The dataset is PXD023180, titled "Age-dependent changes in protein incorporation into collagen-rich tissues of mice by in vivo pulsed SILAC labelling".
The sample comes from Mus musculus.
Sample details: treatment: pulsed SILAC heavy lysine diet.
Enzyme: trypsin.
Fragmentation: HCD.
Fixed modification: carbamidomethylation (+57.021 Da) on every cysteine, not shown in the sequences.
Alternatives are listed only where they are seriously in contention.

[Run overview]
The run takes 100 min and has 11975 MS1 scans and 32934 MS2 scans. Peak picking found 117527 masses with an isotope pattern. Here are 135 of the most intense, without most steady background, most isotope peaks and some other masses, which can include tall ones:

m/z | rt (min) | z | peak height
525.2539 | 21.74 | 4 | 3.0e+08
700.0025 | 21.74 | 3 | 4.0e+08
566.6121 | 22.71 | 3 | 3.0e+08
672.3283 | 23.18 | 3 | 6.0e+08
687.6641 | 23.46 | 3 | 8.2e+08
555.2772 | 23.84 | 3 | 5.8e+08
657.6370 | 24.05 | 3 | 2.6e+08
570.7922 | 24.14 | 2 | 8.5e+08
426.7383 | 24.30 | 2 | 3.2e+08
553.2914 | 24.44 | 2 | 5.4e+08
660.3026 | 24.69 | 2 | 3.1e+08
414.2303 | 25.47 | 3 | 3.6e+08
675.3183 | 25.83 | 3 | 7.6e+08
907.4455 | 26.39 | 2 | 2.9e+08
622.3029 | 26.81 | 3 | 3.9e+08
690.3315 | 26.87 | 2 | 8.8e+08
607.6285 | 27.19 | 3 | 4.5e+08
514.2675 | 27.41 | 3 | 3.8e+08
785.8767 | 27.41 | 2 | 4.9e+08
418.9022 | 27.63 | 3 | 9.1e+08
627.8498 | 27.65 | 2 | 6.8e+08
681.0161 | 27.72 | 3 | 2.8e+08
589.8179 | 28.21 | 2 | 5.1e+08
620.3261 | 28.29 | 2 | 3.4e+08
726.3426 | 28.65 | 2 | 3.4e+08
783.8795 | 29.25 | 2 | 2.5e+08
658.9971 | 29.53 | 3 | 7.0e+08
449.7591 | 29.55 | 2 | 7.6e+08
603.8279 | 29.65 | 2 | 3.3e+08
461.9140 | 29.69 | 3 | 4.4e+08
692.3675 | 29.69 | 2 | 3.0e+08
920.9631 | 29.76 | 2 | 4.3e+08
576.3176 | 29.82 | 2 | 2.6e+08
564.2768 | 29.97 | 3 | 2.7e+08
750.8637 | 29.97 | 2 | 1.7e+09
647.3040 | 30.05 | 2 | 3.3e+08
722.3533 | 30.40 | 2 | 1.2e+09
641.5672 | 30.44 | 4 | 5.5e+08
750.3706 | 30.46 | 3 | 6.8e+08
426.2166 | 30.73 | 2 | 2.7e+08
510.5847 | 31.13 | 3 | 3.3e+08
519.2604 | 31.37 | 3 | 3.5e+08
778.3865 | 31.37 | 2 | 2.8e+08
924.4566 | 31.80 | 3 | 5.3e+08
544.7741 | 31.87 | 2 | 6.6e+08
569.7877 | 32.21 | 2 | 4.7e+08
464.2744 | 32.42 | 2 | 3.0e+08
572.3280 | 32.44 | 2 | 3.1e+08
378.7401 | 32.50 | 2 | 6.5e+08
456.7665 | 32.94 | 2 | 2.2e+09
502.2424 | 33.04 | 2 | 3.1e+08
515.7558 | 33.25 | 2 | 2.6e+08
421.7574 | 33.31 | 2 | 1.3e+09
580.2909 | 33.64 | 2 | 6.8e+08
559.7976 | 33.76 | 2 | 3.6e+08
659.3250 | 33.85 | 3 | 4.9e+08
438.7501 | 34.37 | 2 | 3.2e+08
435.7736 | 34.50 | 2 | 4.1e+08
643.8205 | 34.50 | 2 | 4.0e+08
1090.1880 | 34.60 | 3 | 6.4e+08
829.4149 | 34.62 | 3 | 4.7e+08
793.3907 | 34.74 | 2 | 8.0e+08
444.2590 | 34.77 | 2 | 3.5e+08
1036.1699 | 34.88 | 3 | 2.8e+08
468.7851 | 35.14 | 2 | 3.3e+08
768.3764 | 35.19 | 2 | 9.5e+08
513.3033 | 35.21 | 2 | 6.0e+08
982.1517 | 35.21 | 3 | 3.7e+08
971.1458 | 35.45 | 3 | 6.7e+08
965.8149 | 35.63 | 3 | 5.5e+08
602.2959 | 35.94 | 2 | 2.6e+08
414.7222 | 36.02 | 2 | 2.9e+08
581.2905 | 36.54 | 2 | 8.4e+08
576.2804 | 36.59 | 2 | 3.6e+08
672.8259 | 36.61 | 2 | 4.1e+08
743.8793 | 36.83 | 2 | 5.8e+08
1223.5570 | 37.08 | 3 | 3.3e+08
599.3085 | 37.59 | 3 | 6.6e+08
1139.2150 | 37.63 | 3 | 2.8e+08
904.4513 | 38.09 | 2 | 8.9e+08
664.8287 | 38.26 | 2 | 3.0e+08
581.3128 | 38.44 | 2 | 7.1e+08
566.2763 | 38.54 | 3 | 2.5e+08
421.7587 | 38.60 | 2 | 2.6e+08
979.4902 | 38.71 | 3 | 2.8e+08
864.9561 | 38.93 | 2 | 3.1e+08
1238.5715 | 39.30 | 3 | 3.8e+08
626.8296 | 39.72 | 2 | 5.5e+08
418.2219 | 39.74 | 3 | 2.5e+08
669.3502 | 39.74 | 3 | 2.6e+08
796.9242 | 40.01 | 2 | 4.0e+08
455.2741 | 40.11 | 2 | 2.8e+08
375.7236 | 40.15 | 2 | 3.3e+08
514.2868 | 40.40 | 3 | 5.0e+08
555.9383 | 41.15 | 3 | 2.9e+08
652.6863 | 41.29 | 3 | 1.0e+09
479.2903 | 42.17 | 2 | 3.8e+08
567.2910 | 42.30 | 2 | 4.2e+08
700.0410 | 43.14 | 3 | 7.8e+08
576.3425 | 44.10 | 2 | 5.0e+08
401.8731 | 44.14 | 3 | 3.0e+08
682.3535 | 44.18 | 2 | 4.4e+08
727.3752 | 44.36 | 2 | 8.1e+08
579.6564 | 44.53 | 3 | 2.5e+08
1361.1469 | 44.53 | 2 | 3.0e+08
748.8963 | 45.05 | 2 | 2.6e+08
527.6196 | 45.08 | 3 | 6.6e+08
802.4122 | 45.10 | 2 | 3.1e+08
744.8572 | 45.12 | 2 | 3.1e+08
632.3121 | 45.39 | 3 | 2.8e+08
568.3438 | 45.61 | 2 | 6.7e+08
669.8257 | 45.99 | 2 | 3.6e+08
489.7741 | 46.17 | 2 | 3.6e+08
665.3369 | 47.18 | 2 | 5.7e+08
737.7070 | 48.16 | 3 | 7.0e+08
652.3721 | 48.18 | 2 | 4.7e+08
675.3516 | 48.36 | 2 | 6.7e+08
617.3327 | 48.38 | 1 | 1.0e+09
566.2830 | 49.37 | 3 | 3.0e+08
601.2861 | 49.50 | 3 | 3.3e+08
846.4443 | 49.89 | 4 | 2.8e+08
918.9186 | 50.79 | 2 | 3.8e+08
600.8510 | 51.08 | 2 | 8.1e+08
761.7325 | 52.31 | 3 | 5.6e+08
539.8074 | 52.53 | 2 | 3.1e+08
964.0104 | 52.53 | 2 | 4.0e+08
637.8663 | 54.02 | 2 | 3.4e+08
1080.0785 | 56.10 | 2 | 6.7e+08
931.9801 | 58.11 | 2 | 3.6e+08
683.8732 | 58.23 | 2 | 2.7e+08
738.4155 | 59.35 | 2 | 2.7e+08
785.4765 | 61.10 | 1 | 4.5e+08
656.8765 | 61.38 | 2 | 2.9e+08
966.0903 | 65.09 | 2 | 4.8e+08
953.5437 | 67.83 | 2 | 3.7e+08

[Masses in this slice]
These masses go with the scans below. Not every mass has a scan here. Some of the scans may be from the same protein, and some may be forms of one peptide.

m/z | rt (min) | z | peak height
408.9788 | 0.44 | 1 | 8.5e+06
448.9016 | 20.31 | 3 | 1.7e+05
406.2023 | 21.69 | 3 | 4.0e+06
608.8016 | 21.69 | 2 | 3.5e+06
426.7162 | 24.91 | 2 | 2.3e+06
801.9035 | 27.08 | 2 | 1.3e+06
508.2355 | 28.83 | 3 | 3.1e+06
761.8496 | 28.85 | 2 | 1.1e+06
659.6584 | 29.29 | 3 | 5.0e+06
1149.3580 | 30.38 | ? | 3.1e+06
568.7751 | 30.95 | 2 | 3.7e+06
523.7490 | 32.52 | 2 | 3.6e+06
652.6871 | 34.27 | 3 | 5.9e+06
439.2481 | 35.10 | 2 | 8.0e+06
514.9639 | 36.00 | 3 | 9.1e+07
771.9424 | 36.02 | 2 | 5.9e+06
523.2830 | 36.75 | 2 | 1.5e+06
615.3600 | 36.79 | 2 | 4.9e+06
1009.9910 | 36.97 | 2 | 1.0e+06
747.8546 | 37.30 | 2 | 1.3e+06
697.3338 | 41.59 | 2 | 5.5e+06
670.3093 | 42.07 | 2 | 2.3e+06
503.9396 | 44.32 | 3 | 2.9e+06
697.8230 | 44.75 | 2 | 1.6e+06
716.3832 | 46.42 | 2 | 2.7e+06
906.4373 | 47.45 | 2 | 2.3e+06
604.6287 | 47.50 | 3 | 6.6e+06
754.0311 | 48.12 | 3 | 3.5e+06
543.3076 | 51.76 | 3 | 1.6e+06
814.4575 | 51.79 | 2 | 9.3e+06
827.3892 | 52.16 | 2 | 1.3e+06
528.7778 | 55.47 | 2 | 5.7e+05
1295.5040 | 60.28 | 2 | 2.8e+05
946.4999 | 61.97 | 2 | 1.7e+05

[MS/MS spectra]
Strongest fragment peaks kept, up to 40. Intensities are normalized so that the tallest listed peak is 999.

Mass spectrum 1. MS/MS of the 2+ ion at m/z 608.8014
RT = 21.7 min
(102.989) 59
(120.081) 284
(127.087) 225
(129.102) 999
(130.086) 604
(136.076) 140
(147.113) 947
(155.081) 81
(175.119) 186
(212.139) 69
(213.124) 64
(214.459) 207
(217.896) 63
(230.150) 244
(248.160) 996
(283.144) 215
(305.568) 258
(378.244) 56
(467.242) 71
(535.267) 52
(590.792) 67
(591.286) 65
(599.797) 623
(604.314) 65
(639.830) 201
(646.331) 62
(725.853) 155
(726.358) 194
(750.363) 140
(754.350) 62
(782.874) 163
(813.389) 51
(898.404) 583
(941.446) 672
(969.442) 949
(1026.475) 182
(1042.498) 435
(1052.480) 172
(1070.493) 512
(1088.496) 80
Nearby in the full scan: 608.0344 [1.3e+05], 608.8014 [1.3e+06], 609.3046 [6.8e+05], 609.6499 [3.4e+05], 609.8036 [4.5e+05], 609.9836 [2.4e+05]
Fragment matches: [(147.113, "y1 +K"), (248.160, "y2 +T"), (750.363, "y8"), (535.267, "y10 2+ +YR"), (467.242, "b3 +FYR"), (754.350, "b6 +EAS"), (898.404, "b8 +SG"), (969.442, "b9 +A"), (1070.493, "b10 +T"), (129.102, "y1-H2O"), (130.086, "y1-NH3"), (230.150, "y2-H2O"), (1052.480, "b10-H2O"), (283.144, "a2"), (726.358, "a6"), (941.446, "a9"), (1042.498, "a10"), (599.797, "precursor-H2O 2+"), (120.081, "F immonium"), (136.076, "Y immonium")]
Interpretation: FYREASSGATK
Match probability: 99%
Source protein: Collagen alpha-1(VI) chain (Col6a1, Q04857)

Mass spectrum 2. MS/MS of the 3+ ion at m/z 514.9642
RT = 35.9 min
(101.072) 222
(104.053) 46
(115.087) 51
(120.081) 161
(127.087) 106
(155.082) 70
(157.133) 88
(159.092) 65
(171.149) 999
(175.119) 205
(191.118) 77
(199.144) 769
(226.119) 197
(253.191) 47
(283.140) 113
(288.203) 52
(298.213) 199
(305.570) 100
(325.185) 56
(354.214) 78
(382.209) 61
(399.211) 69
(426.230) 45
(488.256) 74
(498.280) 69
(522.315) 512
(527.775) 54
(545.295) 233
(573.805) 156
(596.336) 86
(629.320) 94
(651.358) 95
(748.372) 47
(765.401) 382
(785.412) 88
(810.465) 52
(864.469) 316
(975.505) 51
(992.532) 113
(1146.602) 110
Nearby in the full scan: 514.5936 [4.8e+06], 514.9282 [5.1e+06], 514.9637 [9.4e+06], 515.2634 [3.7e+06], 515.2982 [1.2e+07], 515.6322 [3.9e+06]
Fragment matches: [(175.119, "y1 +R"), (288.203, "y2 +I"), (522.315, "y4 +PH"), (651.358, "y5 +E"), (765.401, "y6 +N"), (864.469, "y7 +V"), (992.532, "y8 +Q"), (545.295, "y9 2+ +P"), (1146.602, "y10 +G"), (573.805, "y10 2+"), (199.144, "b2 +VV"), (298.213, "b3 +V"), (748.372, "y6-NH3"), (975.505, "y8-NH3"), (488.256, "y8-NH3 2+"), (171.149, "a2"), (127.087, "internal GP-CO"), (155.082, "internal GP"), (226.119, "internal PQ"), (283.140, "internal GPQ"), (325.185, "internal PQV"), (382.209, "internal VGPQ"), (101.072, "Q immonium")]
Interpretation: VVVVGPQVNEPHIR
Match probability: 99%
Source protein: Collagen alpha-1(VI) chain (Col6a1, Q04857)

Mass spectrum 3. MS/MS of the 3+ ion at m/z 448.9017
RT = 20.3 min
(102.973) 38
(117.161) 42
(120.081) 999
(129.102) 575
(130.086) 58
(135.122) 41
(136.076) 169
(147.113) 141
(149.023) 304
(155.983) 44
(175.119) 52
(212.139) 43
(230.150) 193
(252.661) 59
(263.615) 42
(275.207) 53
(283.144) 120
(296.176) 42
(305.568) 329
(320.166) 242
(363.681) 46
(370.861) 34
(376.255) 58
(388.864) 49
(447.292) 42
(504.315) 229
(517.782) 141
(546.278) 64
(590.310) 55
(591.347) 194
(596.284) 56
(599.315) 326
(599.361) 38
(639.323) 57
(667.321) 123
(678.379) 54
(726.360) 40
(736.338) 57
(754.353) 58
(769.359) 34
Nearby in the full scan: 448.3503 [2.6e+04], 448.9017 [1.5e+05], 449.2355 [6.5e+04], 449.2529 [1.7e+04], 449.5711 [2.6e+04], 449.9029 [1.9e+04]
Against scan 1, the neutral mass is about 128.10 Da heavier. The peaks in common include that scan's b6 and y1. Shifted by that mass, divided by the ion's charge: scan 1's y2 to 376.255 (y3 here), y10 2+ to 599.315 (y11 2+ here).
Fragment matches: [(147.113, "y1 +K"), (275.207, "y2 +K"), (376.255, "y3 +T"), (447.292, "y4 +A"), (504.315, "y5 +G"), (252.661, "y5 2+"), (591.347, "y6 +S"), (296.176, "y6 2+"), (678.379, "y7 +S"), (517.782, "y10 2+ +REA"), (599.315, "y11 2+ +Y"), (596.284, "b4"), (667.321, "b5 +A"), (754.353, "b6 +S"), (129.102, "y1-H2O"), (130.086, "y1-NH3"), (590.310, "y11-H2O 2+"), (736.338, "b6-H2O"), (283.144, "a2"), (639.323, "a5"), (726.360, "a6"), (212.139, "internal TK-H2O"), (230.150, "internal TK"), (120.081, "F immonium"), (136.076, "Y immonium")]
Interpretation: FYREASSGATKK
Match probability: 99%
Source protein: Collagen alpha-1(VI) chain (Col6a1, Q04857)

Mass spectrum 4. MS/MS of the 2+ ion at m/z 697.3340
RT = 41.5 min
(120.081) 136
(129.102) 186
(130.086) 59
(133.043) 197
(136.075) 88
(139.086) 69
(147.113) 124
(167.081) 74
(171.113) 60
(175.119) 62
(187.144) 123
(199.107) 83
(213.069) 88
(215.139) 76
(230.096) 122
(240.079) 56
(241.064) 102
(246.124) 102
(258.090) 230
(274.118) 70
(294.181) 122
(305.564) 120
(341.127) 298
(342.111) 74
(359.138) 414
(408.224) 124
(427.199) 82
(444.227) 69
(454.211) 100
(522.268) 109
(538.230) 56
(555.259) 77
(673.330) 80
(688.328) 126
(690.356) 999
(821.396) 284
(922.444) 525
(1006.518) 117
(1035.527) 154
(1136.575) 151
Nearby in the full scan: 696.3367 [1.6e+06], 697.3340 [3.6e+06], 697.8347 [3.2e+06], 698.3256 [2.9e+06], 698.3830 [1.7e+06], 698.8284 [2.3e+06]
Fragment matches: [(147.113, "y1 +K"), (294.181, "y2 +F"), (408.224, "y4 +GG"), (522.268, "y5 +N"), (690.356, "y7 +PA"), (821.396, "y8 +M"), (922.444, "y9 +T"), (1035.527, "y10 +L"), (1136.575, "y11 +T"), (258.090, "b2 +CP"), (359.138, "b3 +T"), (129.102, "y1-H2O"), (130.086, "y1-NH3"), (673.330, "y7-NH3"), (240.079, "b2-H2O"), (341.127, "b3-H2O"), (454.211, "b4-H2O"), (555.259, "b5-H2O"), (133.043, "a1"), (230.096, "a2"), (688.328, "precursor-H2O 2+"), (171.113, "internal PT-CO"), (187.144, "internal TL-CO"), (199.107, "internal PT"), (215.139, "internal TL"), (120.081, "F immonium")]
Interpretation: CPTLTMPANGGFK
Match probability: 99%
Source protein: Sushi-repeat-containing protein SRPX (Srpx, Q9R0M3)

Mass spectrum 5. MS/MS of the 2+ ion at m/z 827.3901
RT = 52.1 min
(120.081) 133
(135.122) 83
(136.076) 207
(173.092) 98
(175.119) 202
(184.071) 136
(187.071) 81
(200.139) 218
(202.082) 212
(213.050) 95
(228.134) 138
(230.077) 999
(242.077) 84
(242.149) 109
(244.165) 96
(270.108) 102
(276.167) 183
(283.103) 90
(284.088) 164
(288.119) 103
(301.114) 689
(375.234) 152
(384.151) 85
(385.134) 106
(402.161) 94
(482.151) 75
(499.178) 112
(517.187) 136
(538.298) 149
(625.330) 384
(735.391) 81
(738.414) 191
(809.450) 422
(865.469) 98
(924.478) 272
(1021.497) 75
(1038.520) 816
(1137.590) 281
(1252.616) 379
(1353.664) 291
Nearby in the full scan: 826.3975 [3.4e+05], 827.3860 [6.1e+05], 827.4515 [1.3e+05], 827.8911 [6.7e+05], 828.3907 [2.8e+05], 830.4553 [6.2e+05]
Fragment matches: [(175.119, "y1 +R"), (276.167, "y2 +T"), (375.234, "y3 +V"), (538.298, "y4 +Y"), (625.330, "y5 +S"), (738.414, "y6 +L"), (809.450, "y7 +A"), (924.478, "y8 +D"), (1038.520, "y9 +N"), (1137.590, "y10 +V"), (1252.616, "y11 +D"), (1353.664, "y12 +T"), (230.077, "b2 +ND"), (301.114, "b3 +A"), (402.161, "b4 +T"), (517.187, "b5 +D"), (1021.497, "y9-NH3"), (213.050, "b2-NH3"), (283.103, "b3-H2O"), (284.088, "b3-NH3"), (384.151, "b4-H2O"), (385.134, "b4-NH3"), (499.178, "b5-H2O"), (202.082, "a2"), (173.092, "internal AT"), (187.071, "internal DA"), (270.108, "internal DAT-H2O"), (288.119, "internal DAT"), (136.076, "Y immonium")]
Interpretation: NDATDVNDALSYVTR
Match probability: 99%
Source protein: Collagen alpha-1(VI) chain (Col6a1, Q04857)

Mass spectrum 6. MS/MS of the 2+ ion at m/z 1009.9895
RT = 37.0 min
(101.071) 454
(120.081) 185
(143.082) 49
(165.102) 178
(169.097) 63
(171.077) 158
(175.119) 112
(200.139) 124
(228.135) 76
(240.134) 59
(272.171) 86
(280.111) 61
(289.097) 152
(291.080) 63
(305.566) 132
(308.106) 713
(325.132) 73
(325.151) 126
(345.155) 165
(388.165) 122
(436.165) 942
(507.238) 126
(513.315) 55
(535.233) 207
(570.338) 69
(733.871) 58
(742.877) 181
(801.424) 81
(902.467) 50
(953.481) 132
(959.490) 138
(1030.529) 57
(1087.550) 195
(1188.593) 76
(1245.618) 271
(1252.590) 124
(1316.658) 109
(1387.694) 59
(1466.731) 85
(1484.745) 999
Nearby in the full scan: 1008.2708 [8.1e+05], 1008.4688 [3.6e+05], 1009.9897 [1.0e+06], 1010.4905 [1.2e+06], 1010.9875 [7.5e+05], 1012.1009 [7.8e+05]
Fragment matches: [(175.119, "y1 +R"), (513.315, "y5"), (570.338, "y6 +G"), (801.424, "y9 +GSS"), (902.467, "y10 +T"), (959.490, "y11 +G"), (1030.529, "y12 +A"), (1087.550, "y13 +G"), (1188.593, "y14 +T"), (1245.618, "y15 +G"), (1316.658, "y16 +A"), (1387.694, "y17 +A"), (1484.745, "y18 +P"), (742.877, "y18 2+"), (308.106, "b2 +FC"), (436.165, "b3 +Q"), (535.233, "b4 +V"), (1466.731, "y18-H2O"), (733.871, "y18-H2O 2+"), (280.111, "a2"), (507.238, "a4"), (143.082, "internal AA"), (169.097, "internal PA"), (200.139, "internal QV-CO"), (228.135, "internal QV"), (240.134, "internal PAA"), (289.097, "internal CQ"), (388.165, "internal CQV"), (101.071, "Q immonium"), (120.081, "F immonium")]
Interpretation: FCQVPAAGTGAGTGSSGPGLAR
Match probability: 99%
Source protein: Latent-transforming growth factor beta-binding protein 3 (Ltbp3, Q61810)

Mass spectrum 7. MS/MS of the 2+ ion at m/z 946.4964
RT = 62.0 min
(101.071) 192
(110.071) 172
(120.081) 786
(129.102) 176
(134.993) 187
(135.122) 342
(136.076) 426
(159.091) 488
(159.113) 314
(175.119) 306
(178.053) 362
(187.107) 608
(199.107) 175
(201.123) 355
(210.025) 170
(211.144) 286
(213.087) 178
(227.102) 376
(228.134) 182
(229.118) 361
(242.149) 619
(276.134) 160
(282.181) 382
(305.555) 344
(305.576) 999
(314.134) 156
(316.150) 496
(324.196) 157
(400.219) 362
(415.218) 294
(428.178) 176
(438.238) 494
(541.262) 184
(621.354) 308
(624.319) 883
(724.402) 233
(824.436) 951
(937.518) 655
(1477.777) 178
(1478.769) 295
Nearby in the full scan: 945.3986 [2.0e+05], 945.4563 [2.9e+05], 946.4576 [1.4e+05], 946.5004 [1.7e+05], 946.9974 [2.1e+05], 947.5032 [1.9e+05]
Fragment matches: [(324.196, "y3 +NGK[Label:13C(6)]"), (438.238, "y4 +N"), (624.319, "y5 +W"), (824.436, "y7 +SI"), (937.518, "y8 +I"), (1477.777, "y13"), (187.107, "b2 +VS"), (415.218, "b4 +ID"), (135.122, "y1-H2O"), (282.181, "b3-H2O"), (159.113, "a2"), (314.134, "internal PES"), (316.150, "internal SID"), (428.178, "internal PESN"), (541.262, "internal PESNI"), (159.091, "W immonium"), (1478.769, "y13 13C")]
Interpretation: VSIDPESNIISIWNNGK[Label:13C(6)]
Match probability: 90%
Source protein: DNA topoisomerase 2-beta (Top2b, Q64511)

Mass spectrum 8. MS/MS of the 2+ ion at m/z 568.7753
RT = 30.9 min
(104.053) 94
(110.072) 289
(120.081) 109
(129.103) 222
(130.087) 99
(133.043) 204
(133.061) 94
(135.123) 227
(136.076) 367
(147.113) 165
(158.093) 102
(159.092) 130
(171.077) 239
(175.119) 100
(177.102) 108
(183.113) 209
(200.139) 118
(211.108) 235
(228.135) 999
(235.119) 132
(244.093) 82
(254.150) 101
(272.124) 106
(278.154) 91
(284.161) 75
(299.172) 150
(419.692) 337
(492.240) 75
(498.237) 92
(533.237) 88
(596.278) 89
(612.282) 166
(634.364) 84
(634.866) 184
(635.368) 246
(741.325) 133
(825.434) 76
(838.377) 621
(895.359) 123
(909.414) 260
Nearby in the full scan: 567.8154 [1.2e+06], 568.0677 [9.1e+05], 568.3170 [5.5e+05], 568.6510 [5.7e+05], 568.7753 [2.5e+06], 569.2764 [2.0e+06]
Fragment matches: [(147.113, "y1 +K"), (278.154, "y2 +M"), (498.237, "y4 +GY"), (612.282, "y5 +N"), (741.325, "y6 +E"), (838.377, "y7 +P"), (419.692, "y7 2+"), (909.414, "y8 +A"), (228.135, "b2 +LN"), (299.172, "b3 +A"), (129.103, "y1-H2O"), (130.087, "y1-NH3"), (211.108, "b2-NH3"), (200.139, "a2"), (244.093, "internal EN"), (104.053, "M immonium"), (136.076, "Y immonium")]
Interpretation: LNAPENGYMK
Match probability: 99%
Source protein: Sushi-repeat-containing protein SRPX (Srpx, Q9R0M3)

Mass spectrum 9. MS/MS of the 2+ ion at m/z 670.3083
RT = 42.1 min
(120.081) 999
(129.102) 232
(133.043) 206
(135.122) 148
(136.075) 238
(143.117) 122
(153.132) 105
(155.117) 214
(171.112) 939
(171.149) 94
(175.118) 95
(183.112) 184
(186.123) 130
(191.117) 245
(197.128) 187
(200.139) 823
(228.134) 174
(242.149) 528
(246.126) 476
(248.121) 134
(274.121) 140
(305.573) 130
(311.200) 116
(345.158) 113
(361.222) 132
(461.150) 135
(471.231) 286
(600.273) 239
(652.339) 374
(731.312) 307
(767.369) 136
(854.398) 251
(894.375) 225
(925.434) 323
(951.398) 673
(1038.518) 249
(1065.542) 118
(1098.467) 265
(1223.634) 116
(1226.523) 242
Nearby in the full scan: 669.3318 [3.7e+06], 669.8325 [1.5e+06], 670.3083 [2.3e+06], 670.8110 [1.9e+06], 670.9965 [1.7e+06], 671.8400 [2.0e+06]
Fragment matches: [(153.132, "y1 +K[Label:13C(6)]"), (311.200, "y3 +SA"), (471.231, "y4 +C"), (600.273, "y5 +E"), (731.312, "y6 +M"), (894.375, "y7 +Y"), (951.398, "y8 +G"), (1098.467, "y9 +F"), (1226.523, "y11 +GA"), (171.112, "b2 +IG"), (242.149, "b3 +A"), (135.122, "y1-H2O"), (143.117, "a2"), (120.081, "F immonium"), (133.043, "C(cam) immonium"), (136.075, "Y immonium")]
Interpretation: IGAFGYMECSAK[Label:13C(6)]
Match probability: 99%
Source protein: Transforming protein RhoA (Rhoa, Q9QUI0)

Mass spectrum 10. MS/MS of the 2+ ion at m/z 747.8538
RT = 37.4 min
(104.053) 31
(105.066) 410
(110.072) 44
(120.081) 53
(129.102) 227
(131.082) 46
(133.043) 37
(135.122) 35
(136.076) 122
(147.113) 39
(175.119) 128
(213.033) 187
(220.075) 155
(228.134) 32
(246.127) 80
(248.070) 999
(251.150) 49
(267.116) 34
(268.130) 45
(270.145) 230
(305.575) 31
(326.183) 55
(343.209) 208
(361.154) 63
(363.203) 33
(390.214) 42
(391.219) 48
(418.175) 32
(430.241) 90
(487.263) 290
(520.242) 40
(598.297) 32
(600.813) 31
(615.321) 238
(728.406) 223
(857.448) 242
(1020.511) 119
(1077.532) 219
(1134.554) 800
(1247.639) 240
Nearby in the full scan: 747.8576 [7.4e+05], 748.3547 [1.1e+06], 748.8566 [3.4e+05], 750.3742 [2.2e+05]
Fragment matches: [(175.119, "y1 +R"), (343.209, "y3 +PA"), (430.241, "y4 +S"), (487.263, "y5 +G"), (615.321, "y6 +Q"), (728.406, "y7 +L"), (857.448, "y8 +E"), (1020.511, "y9 +Y"), (1077.532, "y10 +G"), (1134.554, "y11 +G"), (1247.639, "y12 +I"), (248.070, "b2 +SC"), (361.154, "b3 +I"), (418.175, "b4 +G"), (326.183, "y3-NH3"), (598.297, "y6-NH3"), (220.075, "a2"), (228.134, "internal IGG"), (133.043, "C(cam) immonium"), (136.076, "Y immonium")]
Interpretation: SCIGGYELQGSPAR
Match probability: 99%
Source protein: Sushi-repeat-containing protein SRPX (Srpx, Q9R0M3)

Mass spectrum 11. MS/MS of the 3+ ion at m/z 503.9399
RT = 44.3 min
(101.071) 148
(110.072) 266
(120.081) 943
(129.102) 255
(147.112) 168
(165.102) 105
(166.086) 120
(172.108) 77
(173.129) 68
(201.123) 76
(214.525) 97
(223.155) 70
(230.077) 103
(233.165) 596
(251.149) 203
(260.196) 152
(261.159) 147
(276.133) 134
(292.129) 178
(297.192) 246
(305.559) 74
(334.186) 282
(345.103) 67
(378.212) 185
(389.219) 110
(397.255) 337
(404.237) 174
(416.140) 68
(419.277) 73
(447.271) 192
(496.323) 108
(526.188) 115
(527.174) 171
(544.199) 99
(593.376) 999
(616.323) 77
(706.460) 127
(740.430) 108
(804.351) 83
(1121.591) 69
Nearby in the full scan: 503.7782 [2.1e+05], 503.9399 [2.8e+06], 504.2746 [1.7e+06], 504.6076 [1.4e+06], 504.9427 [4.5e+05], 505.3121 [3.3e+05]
Fragment matches: [(147.112, "y1 +K"), (260.196, "y2 +L"), (397.255, "y3 +H"), (496.323, "y4 +V"), (593.376, "y5 +P"), (297.192, "y5 2+"), (706.460, "y6 +L"), (1121.591, "y10"), (261.159, "b2 +LF"), (389.219, "b3 +Q"), (804.351, "b7"), (129.102, "y1-H2O"), (616.323, "y11-H2O 2+"), (233.165, "a2"), (223.155, "internal HL-CO"), (230.077, "internal DN"), (251.149, "internal HL"), (276.133, "internal FQ"), (334.186, "internal PVH"), (345.103, "internal DND"), (416.140, "internal ADND"), (447.271, "internal LPVH"), (101.071, "Q immonium"), (110.072, "H immonium"), (120.081, "F immonium")]
Interpretation: LFQADNDLPVHLK
Match probability: 99%
Source protein: Cytochrome c oxidase subunit 7A1, mitochondrial (Cox7a1, P56392)

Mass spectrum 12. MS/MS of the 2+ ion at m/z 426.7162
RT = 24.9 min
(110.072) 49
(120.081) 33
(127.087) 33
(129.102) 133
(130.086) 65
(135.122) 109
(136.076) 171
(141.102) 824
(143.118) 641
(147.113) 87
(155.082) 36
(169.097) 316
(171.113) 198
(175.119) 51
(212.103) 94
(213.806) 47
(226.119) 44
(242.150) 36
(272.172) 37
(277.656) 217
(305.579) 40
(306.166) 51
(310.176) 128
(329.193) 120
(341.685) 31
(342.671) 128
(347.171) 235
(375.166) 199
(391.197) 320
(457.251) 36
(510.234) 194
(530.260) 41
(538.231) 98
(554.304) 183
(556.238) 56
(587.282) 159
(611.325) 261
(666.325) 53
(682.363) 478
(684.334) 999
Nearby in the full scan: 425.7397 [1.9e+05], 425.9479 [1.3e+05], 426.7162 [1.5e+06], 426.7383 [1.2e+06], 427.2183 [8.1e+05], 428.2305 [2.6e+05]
Fragment matches: [(147.113, "y1 +K"), (310.176, "y2 +Y"), (530.260, "y4 +GY"), (587.282, "y5 +G"), (684.334, "y6 +P"), (342.671, "y6 2+"), (391.197, "y7 2+ +P"), (169.097, "b2 +AP"), (129.102, "y1-H2O"), (130.086, "y1-NH3"), (141.102, "a2"), (127.087, "internal PG-CO"), (155.082, "internal PG"), (212.103, "internal PGG"), (375.166, "internal PGGY"), (538.231, "internal PGGYY"), (136.076, "Y immonium")]
Interpretation: APPGGYYK
Match probability: 99%
Source protein: Sushi-repeat-containing protein SRPX (Srpx, Q9R0M3)
Further peaks fit a co-eluting peptide: GIAGPQGPR (2+), giving b2 171.113, y1 175.119, b3 242.150, y2 272.172, y3 329.193, y4 457.251, y5 554.304, y6 611.325, y7 682.363

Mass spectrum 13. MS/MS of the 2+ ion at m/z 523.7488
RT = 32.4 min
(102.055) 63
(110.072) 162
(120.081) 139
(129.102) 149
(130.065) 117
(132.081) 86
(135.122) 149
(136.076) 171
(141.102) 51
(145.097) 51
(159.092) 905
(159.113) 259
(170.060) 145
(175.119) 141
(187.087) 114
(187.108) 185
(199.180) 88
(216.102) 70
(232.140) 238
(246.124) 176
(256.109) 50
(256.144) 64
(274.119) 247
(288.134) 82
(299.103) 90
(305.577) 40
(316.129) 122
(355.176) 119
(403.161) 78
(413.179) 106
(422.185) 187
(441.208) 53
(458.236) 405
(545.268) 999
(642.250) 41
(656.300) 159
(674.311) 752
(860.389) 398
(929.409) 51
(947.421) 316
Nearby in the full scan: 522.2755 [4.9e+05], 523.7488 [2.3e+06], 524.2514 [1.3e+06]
Fragment matches: [(175.119, "y1 +R"), (232.140, "y2 +G"), (458.236, "y4 +PE"), (545.268, "y5 +S"), (674.311, "y6 +E"), (860.389, "y7 +W"), (947.421, "y8 +S"), (187.108, "b2 +VS"), (441.208, "y4-NH3"), (656.300, "y6-H2O"), (422.185, "y7-NH3 2+"), (929.409, "y8-H2O"), (355.176, "b3-H2O"), (159.113, "a2"), (246.124, "internal SW-CO"), (256.109, "internal SW-H2O"), (274.119, "internal SW"), (288.134, "internal WE-CO"), (316.129, "internal WE"), (403.161, "internal SWE"), (102.055, "E immonium"), (159.092, "W immonium")]
Interpretation: VSWESPEGR
Match probability: 99%
Source protein: Sushi-repeat-containing protein SRPX (Srpx, Q9R0M3)

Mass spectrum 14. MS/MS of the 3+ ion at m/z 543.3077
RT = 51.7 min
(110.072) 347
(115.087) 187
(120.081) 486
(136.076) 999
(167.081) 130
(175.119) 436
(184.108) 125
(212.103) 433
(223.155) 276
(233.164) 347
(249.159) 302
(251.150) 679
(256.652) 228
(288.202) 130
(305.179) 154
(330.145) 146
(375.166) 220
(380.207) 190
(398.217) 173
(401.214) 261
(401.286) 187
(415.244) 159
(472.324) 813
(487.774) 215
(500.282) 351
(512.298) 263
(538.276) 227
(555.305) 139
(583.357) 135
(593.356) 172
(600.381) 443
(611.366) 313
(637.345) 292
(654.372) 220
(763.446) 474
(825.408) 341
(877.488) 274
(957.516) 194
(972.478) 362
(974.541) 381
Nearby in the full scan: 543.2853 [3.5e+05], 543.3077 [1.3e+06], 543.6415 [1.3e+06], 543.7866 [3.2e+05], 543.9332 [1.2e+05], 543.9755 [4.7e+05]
Fragment matches: [(175.119, "y1 +R"), (288.202, "y2 +L"), (401.286, "y3 +L"), (472.324, "y4 +A"), (600.381, "y5 +Q"), (763.446, "y6 +Y"), (877.488, "y7 +N"), (974.541, "y8 +P"), (487.774, "y8 2+"), (251.150, "b2 +HL"), (398.217, "b3 +F"), (555.305, "b4 +R[Deamidated]"), (654.372, "b5 +V"), (583.357, "y5-NH3"), (957.516, "y8-NH3"), (380.207, "b3-H2O"), (538.276, "b4-NH3"), (637.345, "b5-NH3"), (223.155, "a2"), (184.108, "internal PN-CO"), (212.103, "internal PN"), (375.166, "internal PNY"), (110.072, "H immonium"), (120.081, "F immonium"), (136.076, "Y immonium")]
Interpretation: HLFR[Deamidated]VPNYQALLR
Match probability: 90%
Source protein: Collagen alpha-1(VI) chain (Col6a1, Q04857)

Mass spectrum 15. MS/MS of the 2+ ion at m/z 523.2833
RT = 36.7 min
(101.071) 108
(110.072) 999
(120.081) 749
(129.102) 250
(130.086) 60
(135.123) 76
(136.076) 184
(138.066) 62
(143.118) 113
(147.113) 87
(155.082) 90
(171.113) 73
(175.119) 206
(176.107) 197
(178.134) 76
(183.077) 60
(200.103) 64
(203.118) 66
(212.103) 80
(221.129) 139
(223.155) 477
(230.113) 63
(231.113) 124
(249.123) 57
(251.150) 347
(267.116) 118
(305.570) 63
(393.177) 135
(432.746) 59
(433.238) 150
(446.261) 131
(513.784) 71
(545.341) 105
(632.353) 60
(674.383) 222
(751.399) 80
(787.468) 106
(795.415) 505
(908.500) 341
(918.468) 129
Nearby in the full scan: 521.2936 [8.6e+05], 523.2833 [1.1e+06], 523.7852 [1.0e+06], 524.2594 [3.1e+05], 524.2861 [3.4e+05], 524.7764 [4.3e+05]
Fragment matches: [(393.177, "y3 +PNY"), (795.415, "y6 +FRV"), (908.500, "y7 +L"), (251.150, "b2 +HL"), (432.746, "b7 2+"), (223.155, "a2"), (212.103, "internal PN"), (110.072, "H immonium"), (120.081, "F immonium"), (136.076, "Y immonium")]
Interpretation: HLFRVPNY
Match probability: 95%
Source protein: Collagen alpha-1(VI) chain (Col6a1, Q04857)

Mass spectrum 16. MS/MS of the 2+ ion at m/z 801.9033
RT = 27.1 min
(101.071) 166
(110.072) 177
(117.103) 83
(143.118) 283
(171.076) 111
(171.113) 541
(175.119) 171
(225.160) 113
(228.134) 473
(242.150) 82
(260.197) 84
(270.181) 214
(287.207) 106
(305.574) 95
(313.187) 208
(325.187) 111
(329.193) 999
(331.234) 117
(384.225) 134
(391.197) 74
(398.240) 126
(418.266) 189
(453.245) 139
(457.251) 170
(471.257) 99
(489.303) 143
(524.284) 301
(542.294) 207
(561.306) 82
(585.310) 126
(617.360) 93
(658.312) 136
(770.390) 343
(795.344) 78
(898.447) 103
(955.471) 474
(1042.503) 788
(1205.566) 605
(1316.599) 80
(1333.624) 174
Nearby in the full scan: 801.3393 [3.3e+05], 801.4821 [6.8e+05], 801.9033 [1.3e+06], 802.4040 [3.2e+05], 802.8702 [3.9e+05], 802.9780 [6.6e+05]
Fragment matches: [(175.119, "y1 +R"), (329.193, "y3 +PG"), (457.251, "y4 +Q"), (585.310, "y5 +Q"), (770.390, "y7 +GQ"), (898.447, "y8 +Q"), (955.471, "y9 +G"), (1042.503, "y10 +S"), (1205.566, "y11 +Y"), (1333.624, "y12 +Q"), (171.113, "b2 +AV"), (270.181, "b3 +V"), (398.240, "b4 +Q"), (561.306, "b5 +Y"), (1316.599, "y12-NH3"), (658.312, "y12-H2O 2+"), (143.118, "a2"), (228.134, "internal VQ"), (391.197, "internal VQY"), (101.071, "Q immonium")]
Interpretation: AVVQYSGQGQQQPGR
Match probability: 99%
Source protein: Collagen alpha-1(VI) chain (Col6a1, Q04857)

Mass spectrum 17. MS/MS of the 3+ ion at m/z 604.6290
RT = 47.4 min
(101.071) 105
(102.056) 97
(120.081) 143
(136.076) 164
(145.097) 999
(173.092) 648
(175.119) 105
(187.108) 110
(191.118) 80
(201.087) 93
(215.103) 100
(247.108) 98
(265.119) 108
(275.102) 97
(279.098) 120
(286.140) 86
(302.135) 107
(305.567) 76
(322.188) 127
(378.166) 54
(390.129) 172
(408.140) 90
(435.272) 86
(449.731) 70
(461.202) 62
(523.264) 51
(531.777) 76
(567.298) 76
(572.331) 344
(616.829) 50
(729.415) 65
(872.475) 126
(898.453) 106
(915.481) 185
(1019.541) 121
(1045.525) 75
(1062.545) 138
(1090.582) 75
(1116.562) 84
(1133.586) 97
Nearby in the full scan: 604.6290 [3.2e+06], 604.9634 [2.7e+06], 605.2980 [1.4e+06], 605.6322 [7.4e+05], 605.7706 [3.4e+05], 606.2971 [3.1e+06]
Fragment matches: [(175.119, "y1 +R"), (322.188, "y2 +F"), (435.272, "y3 +L"), (572.331, "y4 +H"), (729.415, "y5 +R[Deamidated]"), (915.481, "y7 +GE"), (1062.545, "y8 +F"), (531.777, "y8 2+"), (1133.586, "y9 +A"), (567.298, "y9 2+"), (616.829, "y10 2+ +V"), (173.092, "b2 +TA"), (302.135, "b3 +E"), (898.453, "y7-NH3"), (449.731, "y7-NH3 2+"), (1045.525, "y8-NH3"), (523.264, "y8-NH3 2+"), (1116.562, "y9-NH3"), (145.097, "a2"), (187.108, "internal DV-CO"), (201.087, "internal AE"), (215.103, "internal DV"), (279.098, "internal YD"), (286.140, "internal DVA"), (378.166, "internal YDV"), (390.129, "internal EYD-H2O"), (408.140, "internal EYD"), (102.056, "E immonium"), (120.081, "F immonium"), (136.076, "Y immonium")]
Interpretation: TAEYDVAFGER[Deamidated]HLFR
Match probability: 90%
Source protein: Collagen alpha-1(VI) chain (Col6a1, Q04857)

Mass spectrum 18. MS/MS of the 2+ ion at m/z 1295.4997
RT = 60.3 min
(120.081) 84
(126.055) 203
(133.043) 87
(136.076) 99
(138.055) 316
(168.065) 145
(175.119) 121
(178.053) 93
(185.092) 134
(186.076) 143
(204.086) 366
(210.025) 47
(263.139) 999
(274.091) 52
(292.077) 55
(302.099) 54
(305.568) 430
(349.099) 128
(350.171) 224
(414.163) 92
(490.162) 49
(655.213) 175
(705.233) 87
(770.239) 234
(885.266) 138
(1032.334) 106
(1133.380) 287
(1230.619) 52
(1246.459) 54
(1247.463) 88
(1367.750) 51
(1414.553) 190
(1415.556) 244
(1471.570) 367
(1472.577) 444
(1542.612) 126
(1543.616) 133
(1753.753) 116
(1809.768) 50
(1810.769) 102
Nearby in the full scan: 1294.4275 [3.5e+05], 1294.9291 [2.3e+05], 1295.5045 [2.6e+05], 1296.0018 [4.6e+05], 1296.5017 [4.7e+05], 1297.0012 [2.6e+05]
Fragment matches: [(175.119, "y1 +R"), (655.213, "y4 +CCC"), (770.239, "y5 +D"), (885.266, "y6 +D"), (1032.334, "y7 +F"), (1133.380, "y8 +T"), (1246.459, "y9 +L"), (1414.553, "y11 +PA"), (1471.570, "y12 +G"), (1542.612, "y13 +A"), (1809.768, "y16 +GPL"), (302.099, "b3 +GED"), (490.162, "b5 +GM"), (349.099, "internal GMC"), (120.081, "F immonium"), (133.043, "C(cam) immonium"), (1415.556, "y11 13C"), (1472.577, "y12 13C"), (1543.616, "y13 13C"), (1810.769, "y16 13C")]
Interpretation: GEDGMCMGPLAGPALTFDDCCCR
Match probability: 99%
Source protein: Latent-transforming growth factor beta-binding protein 3 (Ltbp3, Q61810)

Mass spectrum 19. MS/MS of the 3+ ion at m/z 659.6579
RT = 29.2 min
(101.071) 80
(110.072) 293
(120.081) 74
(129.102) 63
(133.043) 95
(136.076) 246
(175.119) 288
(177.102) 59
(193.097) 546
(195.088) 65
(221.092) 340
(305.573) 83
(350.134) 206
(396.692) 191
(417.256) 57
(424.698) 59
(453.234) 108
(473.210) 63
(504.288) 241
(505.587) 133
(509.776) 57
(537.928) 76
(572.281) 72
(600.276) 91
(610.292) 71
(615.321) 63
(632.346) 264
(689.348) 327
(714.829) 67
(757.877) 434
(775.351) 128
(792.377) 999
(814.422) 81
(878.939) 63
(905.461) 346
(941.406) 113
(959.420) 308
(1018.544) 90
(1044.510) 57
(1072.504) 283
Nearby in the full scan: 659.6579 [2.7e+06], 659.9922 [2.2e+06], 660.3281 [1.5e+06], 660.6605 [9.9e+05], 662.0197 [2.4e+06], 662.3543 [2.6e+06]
Fragment matches: [(175.119, "y1 +R"), (417.256, "y3 +NK"), (504.288, "y4 +S"), (632.346, "y5 +Q"), (792.377, "y6 +C"), (396.692, "y6 2+"), (905.461, "y7 +I"), (453.234, "y7 2+"), (1018.544, "y8 +L"), (509.776, "y8 2+"), (689.348, "y12 2+"), (757.877, "y13 2+ +H"), (814.422, "y14 2+ +L"), (878.939, "y15 2+ +E"), (221.092, "b2 +GY"), (350.134, "b3 +E"), (600.276, "b5 +LH"), (959.420, "b9"), (1072.504, "b10 +L"), (615.321, "y5-NH3"), (775.351, "y6-NH3"), (941.406, "b9-H2O"), (193.097, "a2"), (572.281, "a5"), (1044.510, "a10"), (195.088, "internal HG"), (101.071, "Q immonium"), (110.072, "H immonium"), (133.043, "C(cam) immonium"), (136.076, "Y immonium")]
Interpretation: GYELHGSSQLICQSNKR
Match probability: 99%
Source protein: Sushi-repeat-containing protein SRPX (Srpx, Q9R0M3)

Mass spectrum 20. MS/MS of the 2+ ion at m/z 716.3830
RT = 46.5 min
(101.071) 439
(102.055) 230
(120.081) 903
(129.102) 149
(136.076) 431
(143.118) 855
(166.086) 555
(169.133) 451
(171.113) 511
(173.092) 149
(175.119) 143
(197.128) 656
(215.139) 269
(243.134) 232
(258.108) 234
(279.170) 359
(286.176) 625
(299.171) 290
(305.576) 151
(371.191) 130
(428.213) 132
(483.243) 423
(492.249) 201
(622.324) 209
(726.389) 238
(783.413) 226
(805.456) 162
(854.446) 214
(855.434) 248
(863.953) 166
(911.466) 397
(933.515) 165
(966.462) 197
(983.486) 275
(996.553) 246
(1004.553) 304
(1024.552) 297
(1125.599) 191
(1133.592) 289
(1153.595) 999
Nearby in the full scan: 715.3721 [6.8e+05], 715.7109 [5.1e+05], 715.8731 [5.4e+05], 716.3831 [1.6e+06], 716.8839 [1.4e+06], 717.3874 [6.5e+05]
Fragment matches: [(166.086, "y1 +F"), (279.170, "y2 +I"), (805.456, "y7"), (933.515, "y8 +Q"), (1004.553, "y9 +A"), (1133.592, "y10 +E"), (171.113, "b2 +AV"), (299.171, "b3 +Q"), (428.213, "b4 +E"), (783.413, "b7 +AQR"), (854.446, "b8 +A"), (911.466, "b9 +G"), (1024.552, "b10 +I"), (1153.595, "b11 +E"), (622.324, "y11-H2O 2+"), (143.118, "a2"), (996.553, "a10"), (1125.599, "a11"), (215.139, "internal IE-CO"), (243.134, "internal IE"), (258.108, "internal QE"), (371.191, "internal AGIE"), (101.071, "Q immonium"), (102.055, "E immonium"), (120.081, "F immonium")]
Interpretation: AVQEAQRAGIEIF
Match probability: 99%
Source protein: Collagen alpha-1(VI) chain (Col6a1, Q04857)

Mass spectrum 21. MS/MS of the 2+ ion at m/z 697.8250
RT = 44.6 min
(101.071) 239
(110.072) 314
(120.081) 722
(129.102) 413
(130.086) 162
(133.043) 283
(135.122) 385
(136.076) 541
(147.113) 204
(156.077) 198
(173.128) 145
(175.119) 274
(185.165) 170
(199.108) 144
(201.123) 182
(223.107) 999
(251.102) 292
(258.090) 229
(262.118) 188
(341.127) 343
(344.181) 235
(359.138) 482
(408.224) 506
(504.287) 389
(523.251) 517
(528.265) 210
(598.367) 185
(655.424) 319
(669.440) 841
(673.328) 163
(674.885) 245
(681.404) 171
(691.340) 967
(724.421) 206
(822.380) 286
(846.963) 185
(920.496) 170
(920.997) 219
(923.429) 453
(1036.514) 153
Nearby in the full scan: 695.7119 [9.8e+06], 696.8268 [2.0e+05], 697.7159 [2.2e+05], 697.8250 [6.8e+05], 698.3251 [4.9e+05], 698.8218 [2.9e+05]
Relative to scan 4, this peptide measures about 0.98 Da heavier. The peaks in common include that scan's b2, b3, y1 and y4. Moved by the same mass: that scan's y5 to 523.251, y7 to 691.340, y8 to 822.380, y9 to 923.429, y10 to 1036.514.
Fragment matches: [(147.113, "y1 +K"), (408.224, "y4 +GGF"), (523.251, "y5 +N[Deamidated]"), (691.340, "y7 +PA"), (822.380, "y8 +M"), (923.429, "y9 +T"), (1036.514, "y10 +L"), (258.090, "b2 +CP"), (359.138, "b3 +T"), (129.102, "y1-H2O"), (130.086, "y1-NH3"), (341.127, "b3-H2O"), (133.043, "a1"), (262.118, "internal GGF"), (120.081, "F immonium")]
Interpretation: CPTLTMPAN[Deamidated]GGFK
Match probability: 99%
Source protein: Sushi-repeat-containing protein SRPX (Srpx, Q9R0M3)

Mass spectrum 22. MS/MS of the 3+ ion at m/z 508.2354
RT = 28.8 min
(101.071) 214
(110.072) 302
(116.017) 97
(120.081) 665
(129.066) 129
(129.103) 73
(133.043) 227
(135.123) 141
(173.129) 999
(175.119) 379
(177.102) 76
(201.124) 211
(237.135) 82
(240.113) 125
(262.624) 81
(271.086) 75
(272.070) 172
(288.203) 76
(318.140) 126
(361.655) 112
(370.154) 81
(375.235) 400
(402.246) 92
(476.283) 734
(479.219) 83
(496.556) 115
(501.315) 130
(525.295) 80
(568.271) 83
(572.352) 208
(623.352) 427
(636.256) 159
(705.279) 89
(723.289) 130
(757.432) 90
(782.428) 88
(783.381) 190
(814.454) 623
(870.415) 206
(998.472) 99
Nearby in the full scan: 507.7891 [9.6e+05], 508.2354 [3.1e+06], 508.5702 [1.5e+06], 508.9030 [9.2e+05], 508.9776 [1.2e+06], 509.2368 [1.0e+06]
Fragment matches: [(175.119, "y1 +R"), (288.203, "y2 +L"), (375.235, "y3 +S"), (476.283, "y4 +T"), (623.352, "y5 +F"), (783.381, "y6 +C"), (870.415, "y7 +S"), (998.472, "y8 +Q"), (568.271, "y9 2+ +H"), (271.086, "b2-H2O"), (272.070, "b2-NH3"), (370.154, "b3-H2O"), (636.256, "b5-NH3"), (318.140, "b5-H2O 2+"), (723.289, "b6-NH3"), (361.655, "b6-H2O 2+"), (101.071, "a1"), (173.129, "internal SL-CO"), (201.124, "internal SL"), (237.135, "internal VH"), (110.072, "H immonium"), (120.081, "F immonium"), (133.043, "C(cam) immonium")]
Interpretation: QCVHQSCFTSLR
Match probability: 99%
Source protein: Microfibrillar-associated protein 5 (Mfap5, Q9QZJ6)

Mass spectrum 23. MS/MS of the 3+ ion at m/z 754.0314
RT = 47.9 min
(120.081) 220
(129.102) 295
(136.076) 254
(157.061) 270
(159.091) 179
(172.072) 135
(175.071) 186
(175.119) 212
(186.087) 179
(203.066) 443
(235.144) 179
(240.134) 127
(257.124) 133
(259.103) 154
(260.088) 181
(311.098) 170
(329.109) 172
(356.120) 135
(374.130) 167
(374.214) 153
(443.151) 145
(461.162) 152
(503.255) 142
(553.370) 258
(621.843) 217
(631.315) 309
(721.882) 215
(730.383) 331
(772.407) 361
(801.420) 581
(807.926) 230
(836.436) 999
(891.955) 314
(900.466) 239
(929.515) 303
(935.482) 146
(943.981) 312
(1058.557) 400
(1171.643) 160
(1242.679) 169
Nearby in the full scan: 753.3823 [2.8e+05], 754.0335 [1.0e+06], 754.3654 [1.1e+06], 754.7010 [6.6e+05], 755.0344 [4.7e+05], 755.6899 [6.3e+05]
Fragment matches: [(175.119, "y1 +R"), (374.214, "y3 +AQ"), (503.255, "y4 +E"), (631.315, "y5 +Q"), (730.383, "y6 +V"), (801.420, "y7 +A"), (929.515, "y8 +K"), (1058.557, "y9 +E"), (1171.643, "y10 +I"), (1242.679, "y11 +A"), (621.843, "y11 2+"), (721.882, "y13 2+ +AE"), (772.407, "y14 2+ +T"), (807.926, "y15 2+ +A"), (836.436, "y16 2+ +G"), (900.466, "y17 2+ +Q"), (943.981, "y18 2+ +S"), (203.066, "b2 +SD"), (260.088, "b3 +G"), (374.130, "b4 +N"), (461.162, "b5 +S"), (891.955, "y17-NH3 2+"), (356.120, "b4-H2O"), (443.151, "b5-H2O"), (175.071, "a2"), (172.072, "internal GN"), (186.087, "internal QG"), (257.124, "internal QGA"), (259.103, "internal GNS")]
Interpretation: SDGNSQGATAEAIEKAVQEAQR
Match probability: 99%
Source protein: Collagen alpha-1(VI) chain (Col6a1, Q04857)

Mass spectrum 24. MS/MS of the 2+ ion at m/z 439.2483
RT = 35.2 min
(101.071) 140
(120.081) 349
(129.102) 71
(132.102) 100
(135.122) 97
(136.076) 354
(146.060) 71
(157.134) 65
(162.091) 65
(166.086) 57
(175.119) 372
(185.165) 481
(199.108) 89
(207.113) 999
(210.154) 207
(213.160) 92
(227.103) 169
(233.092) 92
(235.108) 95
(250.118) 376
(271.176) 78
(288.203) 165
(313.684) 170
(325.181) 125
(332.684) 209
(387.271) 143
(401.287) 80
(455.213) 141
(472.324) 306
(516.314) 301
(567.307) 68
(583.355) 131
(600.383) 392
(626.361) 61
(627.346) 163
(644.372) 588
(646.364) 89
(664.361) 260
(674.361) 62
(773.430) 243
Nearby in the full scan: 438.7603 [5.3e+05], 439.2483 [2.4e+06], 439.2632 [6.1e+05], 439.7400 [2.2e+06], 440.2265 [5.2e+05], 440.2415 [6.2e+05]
Relative to scan 14, this peptide measures about 750.42 Da lighter. Shared peaks include scan 14's y1, y2, y3, y4 and y5.
Fragment matches: [(175.119, "y1 +R"), (288.203, "y2 +L"), (401.287, "y3 +L"), (472.324, "y4 +A"), (600.383, "y5 +Q"), (271.176, "y2-NH3"), (583.355, "y5-NH3"), (250.118, "a2"), (101.071, "Q immonium"), (136.076, "Y immonium")]
Interpretation: NYQALLR
Match probability: 99%
Source protein: Collagen alpha-1(VI) chain (Col6a1, Q04857)

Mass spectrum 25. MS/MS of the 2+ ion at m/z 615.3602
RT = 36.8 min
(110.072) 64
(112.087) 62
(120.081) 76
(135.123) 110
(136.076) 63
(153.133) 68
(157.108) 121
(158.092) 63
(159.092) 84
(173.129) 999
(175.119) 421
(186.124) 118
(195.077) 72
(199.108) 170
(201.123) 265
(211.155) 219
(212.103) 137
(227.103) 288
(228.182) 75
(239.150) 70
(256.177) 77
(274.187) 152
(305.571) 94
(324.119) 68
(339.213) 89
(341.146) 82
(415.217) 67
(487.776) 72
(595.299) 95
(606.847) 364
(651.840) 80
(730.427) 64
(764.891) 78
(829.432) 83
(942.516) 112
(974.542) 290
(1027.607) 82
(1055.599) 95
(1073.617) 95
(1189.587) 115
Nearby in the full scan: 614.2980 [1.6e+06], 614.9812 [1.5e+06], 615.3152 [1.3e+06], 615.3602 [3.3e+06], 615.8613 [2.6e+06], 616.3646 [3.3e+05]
Relative to scan 14, the neutral mass is about 398.20 Da lighter. Recurring here: scan 14's y1, y8 and y8 2+. Moved by the same mass: that scan's b5 to 256.177 (b2 here).
Fragment matches: [(175.119, "y1 +R"), (974.542, "y8"), (487.776, "y8 2+"), (1073.617, "y9 +V"), (256.177, "b2 +RV"), (829.432, "b7"), (415.217, "b7 2+"), (942.516, "b8 +L"), (1055.599, "b9 +L"), (157.108, "y1-H2O"), (158.092, "y1-NH3"), (239.150, "b2-NH3"), (228.182, "a2"), (1027.607, "a9"), (606.847, "precursor-NH3 2+"), (112.087, "R-NH3 immonium"), (136.076, "Y immonium")]
Interpretation: RVPNYQALLR
Match probability: 99%
Source protein: Collagen alpha-1(VI) chain (Col6a1, Q04857)

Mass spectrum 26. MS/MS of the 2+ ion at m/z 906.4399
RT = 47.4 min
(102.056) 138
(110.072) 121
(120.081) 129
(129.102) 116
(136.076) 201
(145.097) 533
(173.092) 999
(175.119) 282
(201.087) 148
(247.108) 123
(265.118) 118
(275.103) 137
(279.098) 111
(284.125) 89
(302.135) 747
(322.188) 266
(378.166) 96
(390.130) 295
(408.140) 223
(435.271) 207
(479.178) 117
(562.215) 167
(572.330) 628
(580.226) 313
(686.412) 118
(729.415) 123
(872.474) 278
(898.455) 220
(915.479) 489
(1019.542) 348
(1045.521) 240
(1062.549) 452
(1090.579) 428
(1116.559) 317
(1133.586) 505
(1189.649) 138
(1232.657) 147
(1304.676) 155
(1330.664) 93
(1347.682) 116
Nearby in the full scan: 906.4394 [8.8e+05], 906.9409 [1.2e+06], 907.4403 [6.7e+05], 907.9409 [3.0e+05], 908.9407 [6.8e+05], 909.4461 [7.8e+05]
The same neutral mass as scan 17, at another charge and at about the same time. Recurring here: scan 17's y1, y2, y3, y4, y5, y7, y8 and y9.
Fragment matches: [(175.119, "y1 +R"), (322.188, "y2 +F"), (435.271, "y3 +L"), (572.330, "y4 +H"), (729.415, "y5 +R[Deamidated]"), (915.479, "y7 +GE"), (1062.549, "y8 +F"), (1133.586, "y9 +A"), (1232.657, "y10 +V"), (1347.682, "y11 +D"), (173.092, "b2 +TA"), (302.135, "b3 +E"), (580.226, "b5 +YD"), (898.455, "y7-NH3"), (1045.521, "y8-NH3"), (1116.559, "y9-NH3"), (1330.664, "y11-NH3"), (284.125, "b3-H2O"), (562.215, "b5-H2O"), (145.097, "a2"), (201.087, "internal AE"), (279.098, "internal YD"), (378.166, "internal YDV"), (390.130, "internal EYD-H2O"), (408.140, "internal EYD"), (479.178, "internal AEYD"), (102.056, "E immonium"), (110.072, "H immonium"), (120.081, "F immonium"), (136.076, "Y immonium")]
Interpretation: TAEYDVAFGER[Deamidated]HLFR
Match probability: 90%
Source protein: Collagen alpha-1(VI) chain (Col6a1, Q04857)

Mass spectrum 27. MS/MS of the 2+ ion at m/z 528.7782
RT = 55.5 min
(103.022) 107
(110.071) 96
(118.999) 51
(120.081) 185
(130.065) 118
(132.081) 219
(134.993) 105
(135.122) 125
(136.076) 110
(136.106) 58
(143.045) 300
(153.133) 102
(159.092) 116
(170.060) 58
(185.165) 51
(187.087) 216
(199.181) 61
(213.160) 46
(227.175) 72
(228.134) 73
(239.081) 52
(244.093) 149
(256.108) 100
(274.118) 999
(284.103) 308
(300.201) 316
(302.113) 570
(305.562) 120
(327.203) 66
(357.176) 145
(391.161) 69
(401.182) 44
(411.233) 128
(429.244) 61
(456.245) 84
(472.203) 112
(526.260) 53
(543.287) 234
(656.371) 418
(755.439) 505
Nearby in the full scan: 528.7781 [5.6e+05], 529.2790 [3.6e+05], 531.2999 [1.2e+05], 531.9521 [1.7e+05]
Fragment matches: [(153.133, "y1 +K[Label:13C(6)]"), (300.201, "y2 +F"), (429.244, "y3 +E"), (543.287, "y4 +N"), (656.371, "y5 +L"), (755.439, "y6 +V"), (302.113, "b2 +DW"), (401.182, "b3 +V"), (135.122, "y1-H2O"), (136.106, "y1-NH3"), (411.233, "y3-H2O"), (526.260, "y4-NH3"), (284.103, "b2-H2O"), (274.118, "a2"), (185.165, "internal VL-CO"), (213.160, "internal VL"), (228.134, "internal LN"), (244.093, "internal NE"), (327.203, "internal VLN"), (357.176, "internal LNE"), (391.161, "internal NEF"), (456.245, "internal VLNE"), (120.081, "F immonium"), (159.092, "W immonium")]
Interpretation: DWVLNEFK[Label:13C(6)]
Match probability: 99%
Source protein: Probable ATP-dependent RNA helicase DDX5 (Ddx5, Q61656)

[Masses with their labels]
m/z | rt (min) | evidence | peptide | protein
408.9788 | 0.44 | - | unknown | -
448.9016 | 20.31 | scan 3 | FYREASSGATKK | Col6a1
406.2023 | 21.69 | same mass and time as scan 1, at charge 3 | FYREASSGATK | Col6a1
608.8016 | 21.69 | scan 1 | FYREASSGATK | Col6a1
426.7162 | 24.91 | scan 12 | APPGGYYK | Srpx
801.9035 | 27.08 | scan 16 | AVVQYSGQGQQQPGR | Col6a1
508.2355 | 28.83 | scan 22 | QCVHQSCFTSLR | Mfap5
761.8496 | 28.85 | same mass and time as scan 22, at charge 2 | QCVHQSCFTSLR | Mfap5
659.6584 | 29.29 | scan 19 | GYELHGSSQLICQSNKR | Srpx
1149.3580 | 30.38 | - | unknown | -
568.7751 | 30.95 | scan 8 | LNAPENGYMK | Srpx
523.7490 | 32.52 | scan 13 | VSWESPEGR | Srpx
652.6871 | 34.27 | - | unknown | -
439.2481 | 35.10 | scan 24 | NYQALLR | Col6a1
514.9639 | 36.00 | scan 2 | VVVVGPQVNEPHIR | Col6a1
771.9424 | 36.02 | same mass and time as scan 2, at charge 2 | VVVVGPQVNEPHIR | Col6a1
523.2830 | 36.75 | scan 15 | HLFRVPNY | Col6a1
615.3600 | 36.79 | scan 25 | RVPNYQALLR | Col6a1
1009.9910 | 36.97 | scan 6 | FCQVPAAGTGAGTGSSGPGLAR | Ltbp3
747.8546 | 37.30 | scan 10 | SCIGGYELQGSPAR | Srpx
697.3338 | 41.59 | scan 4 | CPTLTMPANGGFK | Srpx
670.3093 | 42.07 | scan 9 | IGAFGYMECSAK[Label:13C(6)] | Rhoa
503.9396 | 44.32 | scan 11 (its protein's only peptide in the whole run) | LFQADNDLPVHLK | Cox7a1 (rests on one peptide)
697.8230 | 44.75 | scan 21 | CPTLTMPAN[Deamidated]GGFK | Srpx
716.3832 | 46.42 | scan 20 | AVQEAQRAGIEIF | Col6a1
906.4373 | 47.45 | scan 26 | TAEYDVAFGER[Deamidated]HLFR | Col6a1
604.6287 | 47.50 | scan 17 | TAEYDVAFGER[Deamidated]HLFR | Col6a1
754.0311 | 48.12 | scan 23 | SDGNSQGATAEAIEKAVQEAQR | Col6a1
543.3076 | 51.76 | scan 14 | HLFR[Deamidated]VPNYQALLR | Col6a1
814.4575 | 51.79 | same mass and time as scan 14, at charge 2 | HLFR[Deamidated]VPNYQALLR | Col6a1
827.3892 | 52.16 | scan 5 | NDATDVNDALSYVTR | Col6a1
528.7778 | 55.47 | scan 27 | DWVLNEFK[Label:13C(6)] | Ddx5
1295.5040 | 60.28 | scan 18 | GEDGMCMGPLAGPALTFDDCCCR | Ltbp3
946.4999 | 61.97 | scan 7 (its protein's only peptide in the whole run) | VSIDPESNIISIWNNGK[Label:13C(6)] | Top2b (rests on one peptide)

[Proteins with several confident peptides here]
- Scans 1, 2, 3, 5, 14, 15, 16, 17, 20, 23, 24, 25 and 26: 12 peptides of Collagen alpha-1(VI) chain (Col6a1, Q04857). These scans cover residues 871-885, 908-934, 940-981 and 988-1011 of its 1025 residues.
- Scans 4, 8, 10, 12, 13, 19 and 21: 6 peptides of Sushi-repeat-containing protein SRPX (Srpx, Q9R0M3). These scans cover residues 71-78, 92-108, 120-132, 201-209, 265-274 and 289-302 of its 464 residues.
- Scans 6 and 18: 2 peptides of Latent-transforming growth factor beta-binding protein 3 (Ltbp3, Q61810). These scans cover residues 136-157 and 1093-1115 of its 1253 residues.